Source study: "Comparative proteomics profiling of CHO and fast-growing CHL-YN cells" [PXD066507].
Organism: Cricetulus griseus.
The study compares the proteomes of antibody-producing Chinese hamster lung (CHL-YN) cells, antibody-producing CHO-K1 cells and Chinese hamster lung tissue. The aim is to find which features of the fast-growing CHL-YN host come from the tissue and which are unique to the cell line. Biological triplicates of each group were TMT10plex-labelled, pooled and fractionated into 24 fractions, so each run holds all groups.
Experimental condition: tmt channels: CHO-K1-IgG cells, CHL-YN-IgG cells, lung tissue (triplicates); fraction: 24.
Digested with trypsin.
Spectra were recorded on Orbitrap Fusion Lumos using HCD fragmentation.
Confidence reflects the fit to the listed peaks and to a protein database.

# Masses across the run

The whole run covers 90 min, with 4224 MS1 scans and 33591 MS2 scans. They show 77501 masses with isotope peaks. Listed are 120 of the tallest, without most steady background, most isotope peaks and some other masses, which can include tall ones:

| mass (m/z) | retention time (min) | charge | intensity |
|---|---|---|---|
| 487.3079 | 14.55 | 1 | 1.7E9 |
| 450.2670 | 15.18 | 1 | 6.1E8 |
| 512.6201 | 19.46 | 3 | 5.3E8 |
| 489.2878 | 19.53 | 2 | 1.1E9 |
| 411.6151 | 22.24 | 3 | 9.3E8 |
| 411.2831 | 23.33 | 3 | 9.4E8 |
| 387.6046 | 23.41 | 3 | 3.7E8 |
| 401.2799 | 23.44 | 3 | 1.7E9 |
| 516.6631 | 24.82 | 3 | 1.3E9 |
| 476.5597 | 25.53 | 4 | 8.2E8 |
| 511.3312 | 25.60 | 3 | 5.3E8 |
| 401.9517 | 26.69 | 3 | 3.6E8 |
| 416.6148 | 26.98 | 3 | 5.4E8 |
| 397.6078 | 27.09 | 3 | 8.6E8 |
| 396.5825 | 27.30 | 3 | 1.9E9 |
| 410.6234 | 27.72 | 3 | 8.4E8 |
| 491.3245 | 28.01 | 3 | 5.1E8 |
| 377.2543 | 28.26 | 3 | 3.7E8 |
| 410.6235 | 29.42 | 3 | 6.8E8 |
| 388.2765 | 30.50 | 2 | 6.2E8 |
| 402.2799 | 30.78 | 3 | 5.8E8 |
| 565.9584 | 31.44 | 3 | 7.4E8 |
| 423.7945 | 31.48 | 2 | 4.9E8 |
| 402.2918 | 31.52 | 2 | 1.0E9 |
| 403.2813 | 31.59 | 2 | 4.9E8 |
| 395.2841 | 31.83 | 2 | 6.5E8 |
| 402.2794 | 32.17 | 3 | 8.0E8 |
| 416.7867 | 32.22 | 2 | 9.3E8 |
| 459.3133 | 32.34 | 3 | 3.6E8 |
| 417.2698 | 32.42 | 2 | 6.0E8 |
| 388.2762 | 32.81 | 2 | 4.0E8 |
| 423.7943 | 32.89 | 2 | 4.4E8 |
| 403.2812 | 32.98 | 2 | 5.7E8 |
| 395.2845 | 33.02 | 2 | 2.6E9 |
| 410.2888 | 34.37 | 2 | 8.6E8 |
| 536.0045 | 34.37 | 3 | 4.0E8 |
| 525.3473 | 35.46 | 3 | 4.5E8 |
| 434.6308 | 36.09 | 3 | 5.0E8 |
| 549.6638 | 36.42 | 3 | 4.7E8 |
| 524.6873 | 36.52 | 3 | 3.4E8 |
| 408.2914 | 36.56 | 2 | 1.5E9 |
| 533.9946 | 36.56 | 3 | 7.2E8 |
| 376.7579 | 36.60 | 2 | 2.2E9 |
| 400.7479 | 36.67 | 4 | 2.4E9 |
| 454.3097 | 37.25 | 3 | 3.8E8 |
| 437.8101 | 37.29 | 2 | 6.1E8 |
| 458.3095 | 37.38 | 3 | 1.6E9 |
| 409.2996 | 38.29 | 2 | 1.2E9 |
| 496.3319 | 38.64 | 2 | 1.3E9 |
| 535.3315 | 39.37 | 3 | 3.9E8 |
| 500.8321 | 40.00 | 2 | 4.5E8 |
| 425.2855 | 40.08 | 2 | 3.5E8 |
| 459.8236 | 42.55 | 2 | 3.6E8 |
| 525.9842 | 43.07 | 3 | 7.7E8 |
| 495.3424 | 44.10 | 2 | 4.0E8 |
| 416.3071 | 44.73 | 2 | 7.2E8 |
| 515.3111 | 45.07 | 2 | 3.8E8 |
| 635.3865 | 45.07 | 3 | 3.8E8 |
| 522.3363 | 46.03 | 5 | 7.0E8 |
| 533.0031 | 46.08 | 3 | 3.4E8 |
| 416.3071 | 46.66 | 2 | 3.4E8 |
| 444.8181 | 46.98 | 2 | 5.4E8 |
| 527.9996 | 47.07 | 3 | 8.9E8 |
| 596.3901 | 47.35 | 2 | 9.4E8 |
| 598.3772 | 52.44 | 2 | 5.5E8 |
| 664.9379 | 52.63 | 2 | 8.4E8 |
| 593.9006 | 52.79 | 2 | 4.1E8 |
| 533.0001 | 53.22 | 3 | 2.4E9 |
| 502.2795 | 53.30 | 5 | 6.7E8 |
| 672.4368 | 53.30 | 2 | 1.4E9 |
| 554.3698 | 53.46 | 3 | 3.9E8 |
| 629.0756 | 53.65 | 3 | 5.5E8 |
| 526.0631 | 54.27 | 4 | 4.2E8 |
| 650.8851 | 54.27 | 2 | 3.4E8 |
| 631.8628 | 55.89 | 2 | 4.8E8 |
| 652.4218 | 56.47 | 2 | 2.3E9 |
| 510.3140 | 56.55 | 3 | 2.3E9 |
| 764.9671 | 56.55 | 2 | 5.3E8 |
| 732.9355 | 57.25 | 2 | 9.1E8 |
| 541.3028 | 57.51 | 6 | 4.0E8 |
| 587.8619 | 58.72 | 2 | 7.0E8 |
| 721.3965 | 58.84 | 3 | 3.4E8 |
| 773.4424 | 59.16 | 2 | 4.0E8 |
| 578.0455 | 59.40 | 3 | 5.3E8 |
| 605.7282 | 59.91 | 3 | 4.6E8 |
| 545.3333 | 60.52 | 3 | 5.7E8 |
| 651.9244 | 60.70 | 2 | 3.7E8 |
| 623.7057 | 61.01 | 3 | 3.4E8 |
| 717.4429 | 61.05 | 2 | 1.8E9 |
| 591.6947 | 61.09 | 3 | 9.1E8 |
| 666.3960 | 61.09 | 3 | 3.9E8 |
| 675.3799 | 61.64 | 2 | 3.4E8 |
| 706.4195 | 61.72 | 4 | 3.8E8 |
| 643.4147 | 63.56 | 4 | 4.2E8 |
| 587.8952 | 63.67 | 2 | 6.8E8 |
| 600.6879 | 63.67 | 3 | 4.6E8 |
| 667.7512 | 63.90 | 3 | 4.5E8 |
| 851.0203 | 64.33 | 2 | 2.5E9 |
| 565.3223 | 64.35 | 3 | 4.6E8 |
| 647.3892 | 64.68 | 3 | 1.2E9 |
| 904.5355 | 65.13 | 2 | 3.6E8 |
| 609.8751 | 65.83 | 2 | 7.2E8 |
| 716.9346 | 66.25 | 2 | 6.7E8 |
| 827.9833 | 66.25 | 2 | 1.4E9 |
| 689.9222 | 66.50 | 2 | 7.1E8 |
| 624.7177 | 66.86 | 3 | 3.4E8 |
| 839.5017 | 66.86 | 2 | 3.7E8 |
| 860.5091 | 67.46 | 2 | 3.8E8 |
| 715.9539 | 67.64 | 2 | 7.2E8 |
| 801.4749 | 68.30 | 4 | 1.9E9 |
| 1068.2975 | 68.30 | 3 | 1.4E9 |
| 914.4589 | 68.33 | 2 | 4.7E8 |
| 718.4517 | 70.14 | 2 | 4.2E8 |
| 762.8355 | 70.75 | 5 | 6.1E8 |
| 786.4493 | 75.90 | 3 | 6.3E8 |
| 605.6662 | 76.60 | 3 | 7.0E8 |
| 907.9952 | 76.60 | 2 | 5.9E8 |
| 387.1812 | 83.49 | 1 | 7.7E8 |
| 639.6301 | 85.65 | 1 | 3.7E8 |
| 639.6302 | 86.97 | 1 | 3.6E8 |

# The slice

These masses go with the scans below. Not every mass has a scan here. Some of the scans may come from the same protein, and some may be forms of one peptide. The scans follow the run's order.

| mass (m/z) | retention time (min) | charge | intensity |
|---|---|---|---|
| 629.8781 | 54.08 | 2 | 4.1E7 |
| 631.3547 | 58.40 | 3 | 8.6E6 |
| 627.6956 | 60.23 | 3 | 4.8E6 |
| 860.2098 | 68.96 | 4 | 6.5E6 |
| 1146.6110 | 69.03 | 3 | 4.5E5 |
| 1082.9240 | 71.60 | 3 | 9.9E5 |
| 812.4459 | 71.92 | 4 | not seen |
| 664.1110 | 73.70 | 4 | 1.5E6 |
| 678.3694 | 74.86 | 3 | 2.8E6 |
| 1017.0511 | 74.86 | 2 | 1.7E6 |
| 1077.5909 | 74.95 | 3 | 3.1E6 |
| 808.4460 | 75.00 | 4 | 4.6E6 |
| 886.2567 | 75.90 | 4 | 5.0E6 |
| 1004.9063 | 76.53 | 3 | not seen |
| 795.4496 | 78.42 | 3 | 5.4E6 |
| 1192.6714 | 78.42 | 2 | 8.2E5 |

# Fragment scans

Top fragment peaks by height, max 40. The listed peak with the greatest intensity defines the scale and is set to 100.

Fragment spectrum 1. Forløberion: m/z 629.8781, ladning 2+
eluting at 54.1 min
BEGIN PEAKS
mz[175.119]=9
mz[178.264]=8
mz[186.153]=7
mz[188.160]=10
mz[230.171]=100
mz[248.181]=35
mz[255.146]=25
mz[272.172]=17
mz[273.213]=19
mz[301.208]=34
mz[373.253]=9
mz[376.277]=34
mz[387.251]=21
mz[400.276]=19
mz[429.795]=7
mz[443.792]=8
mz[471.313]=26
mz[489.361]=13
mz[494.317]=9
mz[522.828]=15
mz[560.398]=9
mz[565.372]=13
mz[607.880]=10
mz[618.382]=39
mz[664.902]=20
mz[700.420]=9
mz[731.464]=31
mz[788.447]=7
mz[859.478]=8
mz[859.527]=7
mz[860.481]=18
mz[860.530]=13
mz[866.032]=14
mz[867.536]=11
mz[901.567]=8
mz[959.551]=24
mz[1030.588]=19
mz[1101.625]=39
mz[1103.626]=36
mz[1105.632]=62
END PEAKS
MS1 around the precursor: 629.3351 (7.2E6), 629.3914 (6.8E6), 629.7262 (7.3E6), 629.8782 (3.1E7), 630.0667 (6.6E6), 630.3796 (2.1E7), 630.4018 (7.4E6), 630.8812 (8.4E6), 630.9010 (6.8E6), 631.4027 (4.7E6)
Suggested sequence: [TMT6plex]-AVAFLQQPR
Conf.: very strong, 99%
Source protein: Trifunctional purine biosynthetic protein adenosine-3 (Gart, G3GT56)
Matched peaks:
y1+ 175.119
y2+ 272.172
y6+ 788.447
y7+ 859.478
b1+ 301.208
b2+ 400.276
b3+ 471.313
b4+ 618.382
b5+ 731.464
b6+ 859.527
y2-NH3+ 255.146
a1+ 273.213
whole tag 230.171

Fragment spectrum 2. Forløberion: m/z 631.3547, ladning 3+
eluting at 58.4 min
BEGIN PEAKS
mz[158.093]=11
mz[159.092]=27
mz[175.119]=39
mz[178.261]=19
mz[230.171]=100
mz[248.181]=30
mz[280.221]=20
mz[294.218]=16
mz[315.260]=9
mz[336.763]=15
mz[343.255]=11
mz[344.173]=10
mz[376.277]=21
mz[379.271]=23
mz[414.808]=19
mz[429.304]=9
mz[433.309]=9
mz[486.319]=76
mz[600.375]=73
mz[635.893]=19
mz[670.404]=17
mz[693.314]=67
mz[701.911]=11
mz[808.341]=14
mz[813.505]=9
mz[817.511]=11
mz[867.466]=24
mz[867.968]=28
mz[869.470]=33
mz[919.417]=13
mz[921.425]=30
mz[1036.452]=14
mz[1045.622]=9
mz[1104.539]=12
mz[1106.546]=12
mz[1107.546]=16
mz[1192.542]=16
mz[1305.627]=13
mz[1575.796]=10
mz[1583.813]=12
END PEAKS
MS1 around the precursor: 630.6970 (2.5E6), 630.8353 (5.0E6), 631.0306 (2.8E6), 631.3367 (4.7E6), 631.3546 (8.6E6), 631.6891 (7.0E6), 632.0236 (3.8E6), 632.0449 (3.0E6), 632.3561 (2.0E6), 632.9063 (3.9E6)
Suggested sequence: [TMT6plex]-K[TMT6plex]LGVDLDAC[Carbamidomethyl]TWR
Conf.: very strong, 99%
Source protein: Trifunctional purine biosynthetic protein adenosine-3 (Gart, G3GT56)
Matched peaks:
y1+ 175.119
y5+ 693.314
y6+ 808.341
y7+ 921.425
y8+ 1036.452
y10+ 1192.542
y11+ 1305.627
b1++ 294.218
b3++ 379.271
b5++ 486.319
b7++ 600.375
b8++ 635.893
y1-NH3+ 158.093
y2-NH3+ 344.173
W immonium 159.092
whole tag 230.171

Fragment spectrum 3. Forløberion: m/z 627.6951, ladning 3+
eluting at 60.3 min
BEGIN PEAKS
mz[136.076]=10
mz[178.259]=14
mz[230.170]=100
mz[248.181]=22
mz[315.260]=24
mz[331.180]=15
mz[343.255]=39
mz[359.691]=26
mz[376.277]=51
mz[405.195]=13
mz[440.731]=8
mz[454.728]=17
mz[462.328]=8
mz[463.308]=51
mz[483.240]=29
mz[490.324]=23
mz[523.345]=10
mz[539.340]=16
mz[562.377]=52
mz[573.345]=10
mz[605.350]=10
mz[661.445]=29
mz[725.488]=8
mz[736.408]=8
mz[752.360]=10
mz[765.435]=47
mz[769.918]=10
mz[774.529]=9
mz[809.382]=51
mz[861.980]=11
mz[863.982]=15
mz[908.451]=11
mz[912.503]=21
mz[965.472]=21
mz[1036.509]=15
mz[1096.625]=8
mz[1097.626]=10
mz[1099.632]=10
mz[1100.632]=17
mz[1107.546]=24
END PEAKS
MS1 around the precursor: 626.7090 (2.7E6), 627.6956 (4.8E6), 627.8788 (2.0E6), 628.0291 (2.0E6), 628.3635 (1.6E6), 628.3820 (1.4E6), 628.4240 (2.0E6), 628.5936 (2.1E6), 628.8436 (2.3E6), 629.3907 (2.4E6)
Suggested sequence: [TMT6plex]-TFNC[Carbamidomethyl]GVGAALVVSK[TMT6plex]
Conf.: very strong, 99%
Source protein: Trifunctional purine biosynthetic protein adenosine-3 (Gart, G3GT56)
Matched peaks:
y1+ 376.277
y2+ 463.308
y3+ 562.377
y4+ 661.445
y5+ 774.529
b4+ 752.360
b5+ 809.382
b6+ 908.451
b7+ 965.472
b8+ 1036.509
b9+ 1107.546
whole tag 230.170

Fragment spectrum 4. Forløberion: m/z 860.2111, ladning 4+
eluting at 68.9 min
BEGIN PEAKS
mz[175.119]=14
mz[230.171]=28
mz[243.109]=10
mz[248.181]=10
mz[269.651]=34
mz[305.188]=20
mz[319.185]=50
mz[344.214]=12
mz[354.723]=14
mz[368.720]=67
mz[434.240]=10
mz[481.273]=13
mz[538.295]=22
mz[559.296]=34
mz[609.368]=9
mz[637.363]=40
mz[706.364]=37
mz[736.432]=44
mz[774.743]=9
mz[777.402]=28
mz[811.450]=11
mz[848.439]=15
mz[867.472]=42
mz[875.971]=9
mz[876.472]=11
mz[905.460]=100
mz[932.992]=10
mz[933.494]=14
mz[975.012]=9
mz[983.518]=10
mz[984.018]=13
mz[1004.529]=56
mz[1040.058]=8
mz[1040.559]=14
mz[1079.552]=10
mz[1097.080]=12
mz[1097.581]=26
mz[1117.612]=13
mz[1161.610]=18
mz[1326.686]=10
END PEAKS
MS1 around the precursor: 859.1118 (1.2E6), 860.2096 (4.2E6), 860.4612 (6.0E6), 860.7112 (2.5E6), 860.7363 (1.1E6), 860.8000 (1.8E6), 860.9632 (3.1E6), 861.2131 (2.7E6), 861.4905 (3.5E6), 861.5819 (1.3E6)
Suggested sequence: [TMT6plex]-NHGVVMPDANK[TMT6plex]ENTLNQLVGAAFGAAGQR
Conf.: very strong, 99%
Source protein: Methylmalonate-semialdehyde/malonate-semialdehyde dehydrogenase [acylating], mitochondrial (Aldh6a1, A0A8C2N1P2)
Matched peaks:
y1+ 175.119
y6+ 559.296
y7+ 706.364
y8+ 777.402
y9+ 848.439
y10+ 905.460
y11+ 1004.529
y12+ 1117.612
b1+ 344.214
b2+ 481.273
b3+ 538.295
b3++ 269.651
b4+ 637.363
b4++ 319.185
b5+ 736.432
b5++ 368.720
b6+ 867.472
b6++ 434.240
b8+ 1079.552
b11++ 811.450
b12++ 875.971
b13++ 932.992
b14++ 983.518
b15++ 1040.058
b16++ 1097.080
b14-NH3++ 975.012
a4+ 609.368
internal NQ 243.109
whole tag 230.171
b12++ isotope 876.472
b13++ isotope 933.494
b14++ isotope 984.018
b15++ isotope 1040.559
b16++ isotope 1097.581

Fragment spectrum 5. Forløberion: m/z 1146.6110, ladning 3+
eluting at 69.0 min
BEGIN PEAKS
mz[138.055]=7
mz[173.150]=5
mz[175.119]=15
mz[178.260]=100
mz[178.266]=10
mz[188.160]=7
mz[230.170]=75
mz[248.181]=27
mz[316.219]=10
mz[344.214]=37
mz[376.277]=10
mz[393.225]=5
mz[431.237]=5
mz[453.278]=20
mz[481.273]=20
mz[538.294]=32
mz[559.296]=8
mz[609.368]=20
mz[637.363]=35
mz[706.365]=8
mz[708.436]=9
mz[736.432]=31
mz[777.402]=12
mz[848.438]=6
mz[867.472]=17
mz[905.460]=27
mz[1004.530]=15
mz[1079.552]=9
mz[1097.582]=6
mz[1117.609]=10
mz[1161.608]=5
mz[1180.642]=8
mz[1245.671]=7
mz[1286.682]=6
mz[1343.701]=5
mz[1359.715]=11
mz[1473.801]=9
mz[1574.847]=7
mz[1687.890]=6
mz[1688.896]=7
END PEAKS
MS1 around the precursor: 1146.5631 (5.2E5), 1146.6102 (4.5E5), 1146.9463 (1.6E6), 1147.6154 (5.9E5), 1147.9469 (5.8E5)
The same neutral mass as scan 4, in a different charge state and at about the same time. Shared peaks include scan 4's y1+, y6+, y7+, y8+, y9+, y10+, y11+ and y12+.
Suggested sequence: [TMT6plex]-NHGVVMPDANK[TMT6plex]ENTLNQLVGAAFGAAGQR
Conf.: very strong, 99%
Source protein: Methylmalonate-semialdehyde/malonate-semialdehyde dehydrogenase [acylating], mitochondrial (Aldh6a1, A0A8C2N1P2)
Matched peaks:
y1+ 175.119
y4+ 431.237
y6+ 559.296
y7+ 706.365
y8+ 777.402
y9+ 848.438
y10+ 905.460
y11+ 1004.530
y12+ 1117.609
y13+ 1245.671
y14+ 1359.715
y17+ 1687.890
b1+ 344.214
b2+ 481.273
b3+ 538.294
b4+ 637.363
b5+ 736.432
b6+ 867.472
b8+ 1079.552
b20-H2O++ 1286.682
a1+ 316.219
a2+ 453.278
a4+ 609.368
a5+ 708.436
internal HGVV 393.225
whole tag 230.170
y17+ isotope 1688.896

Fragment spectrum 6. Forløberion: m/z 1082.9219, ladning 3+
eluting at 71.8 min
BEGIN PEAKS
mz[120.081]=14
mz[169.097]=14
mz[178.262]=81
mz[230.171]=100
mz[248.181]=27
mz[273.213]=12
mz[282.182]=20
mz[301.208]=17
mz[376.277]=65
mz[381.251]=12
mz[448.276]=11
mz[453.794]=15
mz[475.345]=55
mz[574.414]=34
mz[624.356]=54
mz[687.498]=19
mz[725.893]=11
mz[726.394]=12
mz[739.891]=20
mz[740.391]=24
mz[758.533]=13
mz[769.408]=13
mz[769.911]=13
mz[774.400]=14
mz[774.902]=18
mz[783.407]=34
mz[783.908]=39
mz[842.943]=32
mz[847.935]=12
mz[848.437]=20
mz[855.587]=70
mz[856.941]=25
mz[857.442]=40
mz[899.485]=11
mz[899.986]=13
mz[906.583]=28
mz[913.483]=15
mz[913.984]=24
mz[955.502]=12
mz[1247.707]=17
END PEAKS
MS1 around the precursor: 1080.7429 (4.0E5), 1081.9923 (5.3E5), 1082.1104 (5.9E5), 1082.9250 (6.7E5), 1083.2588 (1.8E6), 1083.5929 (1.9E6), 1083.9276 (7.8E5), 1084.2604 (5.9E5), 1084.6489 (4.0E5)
Suggested sequence: [TMT6plex]-AFTK[TMT6plex]PEDAC[Carbamidomethyl]SFIM[Oxidation]SANFPALVVK[TMT6plex]
Conf.: very strong, 99%
Source protein: Trifunctional purine biosynthetic protein adenosine-3 (Gart, G3GT56)
Matched peaks:
y1+ 376.277
y2+ 475.345
y3+ 574.414
y4+ 687.498
y5+ 758.533
y6+ 855.587
b1+ 301.208
b2+ 448.276
b4+ 906.583
b4++ 453.794
b7+ 1247.707
b7++ 624.356
b9++ 739.891
b10++ 783.407
b11++ 856.941
b12++ 913.483
b10-H2O++ 774.400
b11-H2O++ 847.935
a1+ 273.213
internal PA 169.097
internal PAL 282.182
internal PALV 381.251
F immonium 120.081
whole tag 230.171
b9++ isotope 740.391
b10-H2O++ isotope 774.902
b10++ isotope 783.908
b11-H2O++ isotope 848.437
b11++ isotope 857.442
b12++ isotope 913.984

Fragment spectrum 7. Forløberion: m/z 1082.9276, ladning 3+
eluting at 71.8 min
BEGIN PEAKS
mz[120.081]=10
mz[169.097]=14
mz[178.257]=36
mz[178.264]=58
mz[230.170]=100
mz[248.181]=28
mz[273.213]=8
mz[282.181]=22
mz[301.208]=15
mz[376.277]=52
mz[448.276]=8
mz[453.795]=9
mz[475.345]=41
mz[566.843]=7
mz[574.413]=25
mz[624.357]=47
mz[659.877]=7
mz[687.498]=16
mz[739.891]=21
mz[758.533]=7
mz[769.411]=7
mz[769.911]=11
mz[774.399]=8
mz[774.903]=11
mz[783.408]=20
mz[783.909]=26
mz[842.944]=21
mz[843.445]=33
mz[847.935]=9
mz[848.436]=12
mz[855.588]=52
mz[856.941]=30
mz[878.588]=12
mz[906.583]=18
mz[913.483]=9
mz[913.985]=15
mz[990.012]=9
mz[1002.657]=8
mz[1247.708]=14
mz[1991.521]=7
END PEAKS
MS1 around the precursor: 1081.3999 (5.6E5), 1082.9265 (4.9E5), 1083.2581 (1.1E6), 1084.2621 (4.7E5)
The same precursor as scan 6 and at about the same time. The peaks in common include scan 6's b11++, b12++, y1+, y2+, y3+, y4+, y5+ and y6+.
Suggested sequence: [TMT6plex]-AFTK[TMT6plex]PEDAC[Carbamidomethyl]SFIM[Oxidation]SANFPALVVK[TMT6plex]
Conf.: very strong, 99%
Source protein: Trifunctional purine biosynthetic protein adenosine-3 (Gart, G3GT56)
Matched peaks:
y1+ 376.277
y2+ 475.345
y3+ 574.413
y4+ 687.498
y5+ 758.533
y6+ 855.588
y7+ 1002.657
b1+ 301.208
b2+ 448.276
b4+ 906.583
b4++ 453.795
b6++ 566.843
b7+ 1247.708
b7++ 624.357
b8++ 659.877
b9++ 739.891
b10++ 783.408
b11++ 856.941
b12++ 913.483
b10-H2O++ 774.399
b11-H2O++ 847.935
a1+ 273.213
a4+ 878.588
internal PA 169.097
internal PAL 282.181
F immonium 120.081
whole tag 230.170
b10-H2O++ isotope 774.903
b10++ isotope 783.909
b11-H2O++ isotope 848.436
b12++ isotope 913.985

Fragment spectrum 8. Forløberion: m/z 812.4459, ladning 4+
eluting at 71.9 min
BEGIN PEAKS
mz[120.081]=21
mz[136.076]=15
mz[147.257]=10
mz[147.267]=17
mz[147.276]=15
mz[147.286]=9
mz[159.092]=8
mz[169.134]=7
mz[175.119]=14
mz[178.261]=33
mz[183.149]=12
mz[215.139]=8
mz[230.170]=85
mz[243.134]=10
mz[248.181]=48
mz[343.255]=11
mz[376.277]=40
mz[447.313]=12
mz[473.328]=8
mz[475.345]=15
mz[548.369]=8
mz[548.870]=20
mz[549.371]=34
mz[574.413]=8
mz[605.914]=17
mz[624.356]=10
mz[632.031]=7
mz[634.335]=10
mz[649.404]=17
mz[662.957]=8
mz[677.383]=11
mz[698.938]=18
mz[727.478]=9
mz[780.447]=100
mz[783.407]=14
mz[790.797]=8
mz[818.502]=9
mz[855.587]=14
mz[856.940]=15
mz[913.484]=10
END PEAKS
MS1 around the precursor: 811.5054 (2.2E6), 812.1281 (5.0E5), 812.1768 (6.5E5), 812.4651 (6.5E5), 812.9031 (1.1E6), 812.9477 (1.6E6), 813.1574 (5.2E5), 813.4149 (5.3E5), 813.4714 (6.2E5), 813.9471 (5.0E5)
The same neutral mass as scan 7, in a different charge state and at about the same time. Shared peaks include scan 7's b7++, b10++, b11++, b12++, y1+, y2+, y3+ and y6+.
Suggested sequence: [TMT6plex]-AFTK[TMT6plex]PEDAC[Carbamidomethyl]SFIM[Oxidation]SANFPALVVK[TMT6plex]
Conf.: strong, 90%
Source protein: Trifunctional purine biosynthetic protein adenosine-3 (Gart, G3GT56)
Matched peaks:
y1+ 376.277
y2+ 475.345
y3+ 574.413
y6+ 855.587
b7++ 624.356
b10++ 783.407
b11++ 856.940
b12++ 913.484
F immonium 120.081
whole tag 230.170

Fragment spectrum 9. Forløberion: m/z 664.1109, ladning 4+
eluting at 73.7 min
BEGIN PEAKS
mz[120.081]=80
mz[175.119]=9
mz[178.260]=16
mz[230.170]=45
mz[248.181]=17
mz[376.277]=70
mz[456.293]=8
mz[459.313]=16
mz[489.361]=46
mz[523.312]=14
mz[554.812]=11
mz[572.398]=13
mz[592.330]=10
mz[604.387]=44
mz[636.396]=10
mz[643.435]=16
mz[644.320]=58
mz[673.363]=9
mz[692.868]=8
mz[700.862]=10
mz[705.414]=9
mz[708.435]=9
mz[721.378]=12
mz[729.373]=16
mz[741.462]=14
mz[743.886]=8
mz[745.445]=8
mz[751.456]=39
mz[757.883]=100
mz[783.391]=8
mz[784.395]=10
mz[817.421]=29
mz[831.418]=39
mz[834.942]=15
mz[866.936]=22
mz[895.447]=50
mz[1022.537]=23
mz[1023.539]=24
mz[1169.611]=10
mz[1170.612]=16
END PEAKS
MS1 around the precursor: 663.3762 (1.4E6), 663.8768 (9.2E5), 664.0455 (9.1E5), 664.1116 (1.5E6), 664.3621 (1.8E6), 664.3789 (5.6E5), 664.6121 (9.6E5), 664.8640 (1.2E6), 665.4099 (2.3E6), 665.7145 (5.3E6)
Suggested sequence: [TMT6plex]-ATSRPGC[Carbamidomethyl]NVDLGGFAGLFDLK[TMT6plex]
Conf.: very strong, 99%
Source protein: Trifunctional purine biosynthetic protein adenosine-3 (Gart, G3GT56)
Matched peaks:
y1+ 376.277
y2+ 489.361
y3+ 604.387
y4+ 751.456
b10++ 644.320
b11++ 700.862
b12++ 729.373
b13++ 757.883
b14++ 831.418
b15++ 866.936
b16++ 895.447
F immonium 120.081
whole tag 230.170

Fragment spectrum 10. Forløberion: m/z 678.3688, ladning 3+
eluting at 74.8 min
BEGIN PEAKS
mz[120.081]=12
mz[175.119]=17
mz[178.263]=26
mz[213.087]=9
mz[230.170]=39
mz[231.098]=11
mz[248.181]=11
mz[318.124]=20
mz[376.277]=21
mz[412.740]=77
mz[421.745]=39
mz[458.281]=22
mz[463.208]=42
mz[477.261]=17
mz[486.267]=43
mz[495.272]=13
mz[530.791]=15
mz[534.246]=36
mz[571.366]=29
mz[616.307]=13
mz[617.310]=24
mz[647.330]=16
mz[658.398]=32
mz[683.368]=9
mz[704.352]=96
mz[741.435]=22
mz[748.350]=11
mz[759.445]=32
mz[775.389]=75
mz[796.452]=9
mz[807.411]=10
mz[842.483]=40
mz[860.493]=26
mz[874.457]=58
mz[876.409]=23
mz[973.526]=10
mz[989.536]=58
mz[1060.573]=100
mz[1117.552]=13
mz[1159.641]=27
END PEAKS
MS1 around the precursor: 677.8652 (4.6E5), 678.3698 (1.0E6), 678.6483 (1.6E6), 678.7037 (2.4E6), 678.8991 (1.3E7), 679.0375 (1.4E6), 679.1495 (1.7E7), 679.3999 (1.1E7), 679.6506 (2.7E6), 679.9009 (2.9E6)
Suggested sequence: [TMT6plex]-LDLSTTEAVVAGIAGAC[Carbamidomethyl]R
Conf.: very strong, 99%
Source protein: Trifunctional purine biosynthetic protein adenosine-3 (Gart, G3GT56)
Matched peaks:
y1+ 175.119
y4+ 463.208
y5+ 534.246
y6+ 647.330
y7+ 704.352
y8+ 775.389
y9+ 874.457
y10+ 973.526
b2+ 458.281
b3+ 571.366
b4+ 658.398
b5+ 759.445
b6+ 860.493
b7+ 989.536
b8+ 1060.573
b9+ 1159.641
y2-NH3+ 318.124
b5-H2O+ 741.435
b6-H2O+ 842.483
internal TE-H2O 213.087
internal TE 231.098
whole tag 230.170
Looks chimeric with: [TMT6plex]-GTNDMQLQHVIETLIGK[TMT6plex]K[TMT6plex]/4 at m/z 678.90, with y1+ 376.277, b4+ 617.310, b5+ 748.350, b6+ 876.409, b8+ 1117.552

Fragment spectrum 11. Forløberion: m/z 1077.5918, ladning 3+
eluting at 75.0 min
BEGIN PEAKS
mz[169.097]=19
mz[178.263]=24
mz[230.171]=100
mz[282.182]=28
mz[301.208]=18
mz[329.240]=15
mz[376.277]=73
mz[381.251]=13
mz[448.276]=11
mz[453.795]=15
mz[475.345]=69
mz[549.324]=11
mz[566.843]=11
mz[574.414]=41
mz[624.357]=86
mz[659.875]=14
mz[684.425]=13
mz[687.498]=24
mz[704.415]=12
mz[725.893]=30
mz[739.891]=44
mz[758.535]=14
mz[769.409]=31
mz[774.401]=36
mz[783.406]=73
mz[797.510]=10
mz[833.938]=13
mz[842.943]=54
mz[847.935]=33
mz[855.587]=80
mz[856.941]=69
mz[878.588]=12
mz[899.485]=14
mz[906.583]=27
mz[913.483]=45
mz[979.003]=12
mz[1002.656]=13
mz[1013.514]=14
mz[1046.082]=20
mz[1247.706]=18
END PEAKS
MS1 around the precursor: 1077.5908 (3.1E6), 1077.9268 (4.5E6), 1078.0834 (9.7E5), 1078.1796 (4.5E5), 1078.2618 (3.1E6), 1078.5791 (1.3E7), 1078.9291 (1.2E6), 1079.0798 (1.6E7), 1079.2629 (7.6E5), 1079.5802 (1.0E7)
Relative to scan 6, the neutral mass is about 15.99 Da lighter. The peaks in common include that scan's b11++, b12++, y1+, y2+, y3+, y4+, y5+ and y6+.
Suggested sequence: [TMT6plex]-AFTK[TMT6plex]PEDAC[Carbamidomethyl]SFIMSANFPALVVK[TMT6plex]
Conf.: very strong, 99%
Source protein: Trifunctional purine biosynthetic protein adenosine-3 (Gart, G3GT56)
Matched peaks:
y1+ 376.277
y2+ 475.345
y3+ 574.414
y4+ 687.498
y5+ 758.535
y6+ 855.587
y7+ 1002.656
b1+ 301.208
b2+ 448.276
b3+ 549.324
b4+ 906.583
b4++ 453.795
b6++ 566.843
b7+ 1247.706
b7++ 624.357
b8++ 659.875
b9++ 739.891
b10++ 783.406
b11++ 856.941
b12++ 913.483
b13++ 979.003
b10-H2O++ 774.401
b11-H2O++ 847.935
b14-H2O++ 1013.514
a4+ 878.588
internal PA 169.097
internal PAL 282.182
internal PALV 381.251
whole tag 230.171

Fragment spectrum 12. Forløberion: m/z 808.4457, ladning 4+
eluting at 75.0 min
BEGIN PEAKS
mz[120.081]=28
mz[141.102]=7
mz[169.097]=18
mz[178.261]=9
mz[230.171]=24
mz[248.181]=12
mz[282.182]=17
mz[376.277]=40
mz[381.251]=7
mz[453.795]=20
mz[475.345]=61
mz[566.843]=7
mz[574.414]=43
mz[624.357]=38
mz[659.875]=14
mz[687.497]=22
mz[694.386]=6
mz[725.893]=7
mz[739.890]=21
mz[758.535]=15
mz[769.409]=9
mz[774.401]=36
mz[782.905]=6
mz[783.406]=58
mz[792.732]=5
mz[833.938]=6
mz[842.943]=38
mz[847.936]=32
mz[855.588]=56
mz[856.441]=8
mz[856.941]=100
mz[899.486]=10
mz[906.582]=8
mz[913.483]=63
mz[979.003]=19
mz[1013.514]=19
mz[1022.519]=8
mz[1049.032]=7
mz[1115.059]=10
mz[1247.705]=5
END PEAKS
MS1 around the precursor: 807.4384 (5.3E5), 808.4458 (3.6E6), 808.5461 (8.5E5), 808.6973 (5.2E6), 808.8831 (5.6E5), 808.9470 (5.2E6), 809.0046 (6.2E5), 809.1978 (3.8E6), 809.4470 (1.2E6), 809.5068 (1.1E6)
Same neutral mass as scan 11, in a different charge state and at about the same time. Shared peaks include that scan's b12++, b13++, y1+, y2+, y3+, y4+, y5+ and y6+.
Suggested sequence: [TMT6plex]-AFTK[TMT6plex]PEDAC[Carbamidomethyl]SFIMSANFPALVVK[TMT6plex]
Conf.: very strong, 99%
Source protein: Trifunctional purine biosynthetic protein adenosine-3 (Gart, G3GT56)
Matched peaks:
y1+ 376.277
y2+ 475.345
y3+ 574.414
y4+ 687.497
y5+ 758.535
y6+ 855.588
b4+ 906.582
b4++ 453.795
b6++ 566.843
b7+ 1247.705
b7++ 624.357
b8++ 659.875
b9++ 739.890
b10++ 783.406
b11++ 856.941
b12++ 913.483
b13++ 979.003
b14++ 1022.519
b16++ 1115.059
b10-H2O++ 774.401
b11-H2O++ 847.936
b14-H2O++ 1013.514
b15-H2O++ 1049.032
internal PA-CO 141.102
internal PA 169.097
internal PAL 282.182
internal PALV 381.251
F immonium 120.081
whole tag 230.171

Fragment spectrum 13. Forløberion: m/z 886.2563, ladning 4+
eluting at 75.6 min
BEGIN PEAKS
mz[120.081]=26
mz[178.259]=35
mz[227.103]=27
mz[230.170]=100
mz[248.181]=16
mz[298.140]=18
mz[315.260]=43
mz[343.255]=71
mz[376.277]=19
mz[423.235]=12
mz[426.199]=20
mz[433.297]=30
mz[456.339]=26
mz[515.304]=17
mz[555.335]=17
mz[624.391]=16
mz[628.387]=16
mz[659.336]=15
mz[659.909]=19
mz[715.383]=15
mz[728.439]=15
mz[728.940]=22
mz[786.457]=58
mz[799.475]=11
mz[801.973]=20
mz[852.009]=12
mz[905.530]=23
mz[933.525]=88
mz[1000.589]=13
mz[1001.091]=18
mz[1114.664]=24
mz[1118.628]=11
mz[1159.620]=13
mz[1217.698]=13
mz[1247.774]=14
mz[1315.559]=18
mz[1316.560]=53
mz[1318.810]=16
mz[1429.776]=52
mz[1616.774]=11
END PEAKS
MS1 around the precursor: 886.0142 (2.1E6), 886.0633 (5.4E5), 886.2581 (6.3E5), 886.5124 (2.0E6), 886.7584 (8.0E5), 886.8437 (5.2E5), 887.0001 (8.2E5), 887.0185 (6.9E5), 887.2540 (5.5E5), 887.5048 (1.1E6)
Suggested sequence: [TMT6plex]-GVEITGFPEAQALGLQVFHAGTALK[TMT6plex]DGK[TMT6plex]
Conf.: strong, 90%
Source protein: Trifunctional purine biosynthetic protein adenosine-3 (Gart, G3GT56)
Matched peaks:
y1+ 376.277
y2+ 433.297
y8+ 1247.774
y8++ 624.391
y9+ 1318.810
y9++ 659.909
y10++ 728.439
y11++ 801.973
y15++ 1000.589
b3+ 515.304
b4+ 628.387
b6+ 786.457
b7+ 933.525
b9+ 1159.620
a7+ 905.530
internal PE 227.103
internal PEA 298.140
internal PEAQ 426.199
F immonium 120.081
whole tag 230.170
y10++ isotope 728.940
y15++ isotope 1001.091

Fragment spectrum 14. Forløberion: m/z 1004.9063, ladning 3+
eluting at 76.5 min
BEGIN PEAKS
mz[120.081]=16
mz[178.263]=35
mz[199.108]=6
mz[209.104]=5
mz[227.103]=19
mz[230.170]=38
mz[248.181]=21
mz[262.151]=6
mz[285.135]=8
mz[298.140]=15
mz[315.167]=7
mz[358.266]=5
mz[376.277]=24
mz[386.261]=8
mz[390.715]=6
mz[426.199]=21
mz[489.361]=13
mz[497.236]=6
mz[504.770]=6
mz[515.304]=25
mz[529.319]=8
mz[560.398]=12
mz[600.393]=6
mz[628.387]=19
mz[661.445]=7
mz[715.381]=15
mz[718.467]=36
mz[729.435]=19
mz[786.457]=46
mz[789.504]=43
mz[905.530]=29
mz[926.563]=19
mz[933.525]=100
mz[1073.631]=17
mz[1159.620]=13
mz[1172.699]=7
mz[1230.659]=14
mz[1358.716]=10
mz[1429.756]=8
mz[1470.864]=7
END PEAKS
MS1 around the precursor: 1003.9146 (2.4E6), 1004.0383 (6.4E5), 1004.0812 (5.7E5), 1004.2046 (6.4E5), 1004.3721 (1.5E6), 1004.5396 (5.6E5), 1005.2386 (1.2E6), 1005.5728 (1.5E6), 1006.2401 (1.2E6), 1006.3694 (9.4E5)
Against scan 13, this peptide measures about 529.30 Da lighter. Shared peaks include that scan's b3+, b4+, b6+, b7+, b9+ and y1+. Moved by the same mass: scan 13's y8+ to 718.467 (y5+ here), y9+ to 789.504 (y6+ here).
Suggested sequence: [TMT6plex]-GVEITGFPEAQALGLQVFHAGTALK[TMT6plex]
Conf.: very strong, 99%
Source protein: Trifunctional purine biosynthetic protein adenosine-3 (Gart, G3GT56)
Matched peaks:
y1+ 376.277
y2+ 489.361
y3+ 560.398
y4+ 661.445
y5+ 718.467
y6+ 789.504
y7+ 926.563
y8+ 1073.631
y9+ 1172.699
y12+ 1470.864
b2+ 386.261
b3+ 515.304
b4+ 628.387
b5+ 729.435
b6+ 786.457
b7+ 933.525
b9+ 1159.620
b10+ 1230.659
b11+ 1358.716
b12+ 1429.756
a2+ 358.266
a4+ 600.393
a7+ 905.530
internal PE-CO 199.108
internal HA 209.104
internal PE 227.103
internal FH 285.135
internal PEA 298.140
internal PEAQ 426.199
internal PEAQA 497.236
F immonium 120.081
whole tag 230.170

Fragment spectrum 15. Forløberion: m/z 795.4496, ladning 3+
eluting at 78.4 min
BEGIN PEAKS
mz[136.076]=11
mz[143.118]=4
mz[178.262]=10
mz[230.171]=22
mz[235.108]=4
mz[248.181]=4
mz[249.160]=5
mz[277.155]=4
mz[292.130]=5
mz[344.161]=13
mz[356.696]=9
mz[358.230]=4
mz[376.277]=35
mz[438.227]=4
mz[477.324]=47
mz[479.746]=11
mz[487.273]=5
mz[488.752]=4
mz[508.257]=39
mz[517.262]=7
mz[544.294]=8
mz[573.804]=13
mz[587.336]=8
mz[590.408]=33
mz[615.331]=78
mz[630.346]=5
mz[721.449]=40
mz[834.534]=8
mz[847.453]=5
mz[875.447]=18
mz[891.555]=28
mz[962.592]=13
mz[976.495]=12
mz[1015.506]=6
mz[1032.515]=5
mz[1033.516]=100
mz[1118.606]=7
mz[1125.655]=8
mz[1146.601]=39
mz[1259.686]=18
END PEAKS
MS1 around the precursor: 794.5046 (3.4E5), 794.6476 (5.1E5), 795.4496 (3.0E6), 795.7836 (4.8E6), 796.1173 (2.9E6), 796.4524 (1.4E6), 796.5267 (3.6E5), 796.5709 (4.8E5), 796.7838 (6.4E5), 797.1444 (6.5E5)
Suggested sequence: [TMT6plex]-QEGAPYTGILYAGIMLTK[TMT6plex]
Conf.: very strong, 99%
Source protein: Trifunctional purine biosynthetic protein adenosine-3 (Gart, G3GT56)
Matched peaks:
y1+ 376.277
y2+ 477.324
y3+ 590.408
y4+ 721.449
y5+ 834.534
y6+ 891.555
y7+ 962.592
y8+ 1125.655
b1+ 358.230
b2+ 487.273
b3+ 544.294
b4+ 615.331
b6+ 875.447
b7+ 976.495
b8+ 1033.516
b9+ 1146.601
b10+ 1259.686
b8-H2O+ 1015.506
a4+ 587.336
a6+ 847.453
a9+ 1118.606
internal YA 235.108
internal LY-CO 249.160
internal LY 277.155
internal YAG 292.130
Y immonium 136.076
whole tag 230.171

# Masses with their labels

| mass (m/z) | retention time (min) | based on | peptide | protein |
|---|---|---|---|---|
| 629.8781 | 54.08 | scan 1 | [TMT6plex]-AVAFLQQPR | Gart |
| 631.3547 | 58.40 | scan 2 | [TMT6plex]-K[TMT6plex]LGVDLDAC[Carbamidomethyl]TWR | Gart |
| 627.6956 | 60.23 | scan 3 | [TMT6plex]-TFNC[Carbamidomethyl]GVGAALVVSK[TMT6plex] | Gart |
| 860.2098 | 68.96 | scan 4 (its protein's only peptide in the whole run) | [TMT6plex]-NHGVVMPDANK[TMT6plex]ENTLNQLVGAAFGAAGQR | Aldh6a1 (rests on one peptide) |
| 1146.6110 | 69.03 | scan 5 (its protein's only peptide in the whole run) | [TMT6plex]-NHGVVMPDANK[TMT6plex]ENTLNQLVGAAFGAAGQR | Aldh6a1 (rests on one peptide) |
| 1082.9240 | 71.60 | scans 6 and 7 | [TMT6plex]-AFTK[TMT6plex]PEDAC[Carbamidomethyl]SFIM[Oxidation]SANFPALVVK[TMT6plex] | Gart |
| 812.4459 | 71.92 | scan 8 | [TMT6plex]-AFTK[TMT6plex]PEDAC[Carbamidomethyl]SFIM[Oxidation]SANFPALVVK[TMT6plex] | Gart |
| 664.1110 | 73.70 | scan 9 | [TMT6plex]-ATSRPGC[Carbamidomethyl]NVDLGGFAGLFDLK[TMT6plex] | Gart |
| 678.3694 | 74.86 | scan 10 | [TMT6plex]-LDLSTTEAVVAGIAGAC[Carbamidomethyl]R | Gart |
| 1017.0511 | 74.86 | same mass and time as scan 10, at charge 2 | [TMT6plex]-LDLSTTEAVVAGIAGAC[Carbamidomethyl]R | Gart |
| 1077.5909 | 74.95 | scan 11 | [TMT6plex]-AFTK[TMT6plex]PEDAC[Carbamidomethyl]SFIMSANFPALVVK[TMT6plex] | Gart |
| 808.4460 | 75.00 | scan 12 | [TMT6plex]-AFTK[TMT6plex]PEDAC[Carbamidomethyl]SFIMSANFPALVVK[TMT6plex] | Gart |
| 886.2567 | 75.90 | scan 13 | [TMT6plex]-GVEITGFPEAQALGLQVFHAGTALK[TMT6plex]DGK[TMT6plex] | Gart |
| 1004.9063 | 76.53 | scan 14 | [TMT6plex]-GVEITGFPEAQALGLQVFHAGTALK[TMT6plex] | Gart |
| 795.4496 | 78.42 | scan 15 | [TMT6plex]-QEGAPYTGILYAGIMLTK[TMT6plex] | Gart |
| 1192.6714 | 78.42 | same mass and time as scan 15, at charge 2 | [TMT6plex]-QEGAPYTGILYAGIMLTK[TMT6plex] | Gart |

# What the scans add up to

- Scans 1, 2, 3, 6, 7, 8, 9, 10, 11, 12, 13, 14 and 15: 9 peptides of Trifunctional purine biosynthetic protein adenosine-3 (Gart, G3GT56). These scans cover residues 126-148, 264-281, 351-378, 425-433, 460-480, 543-560, 697-708 and 730-743 of its 1010 residues.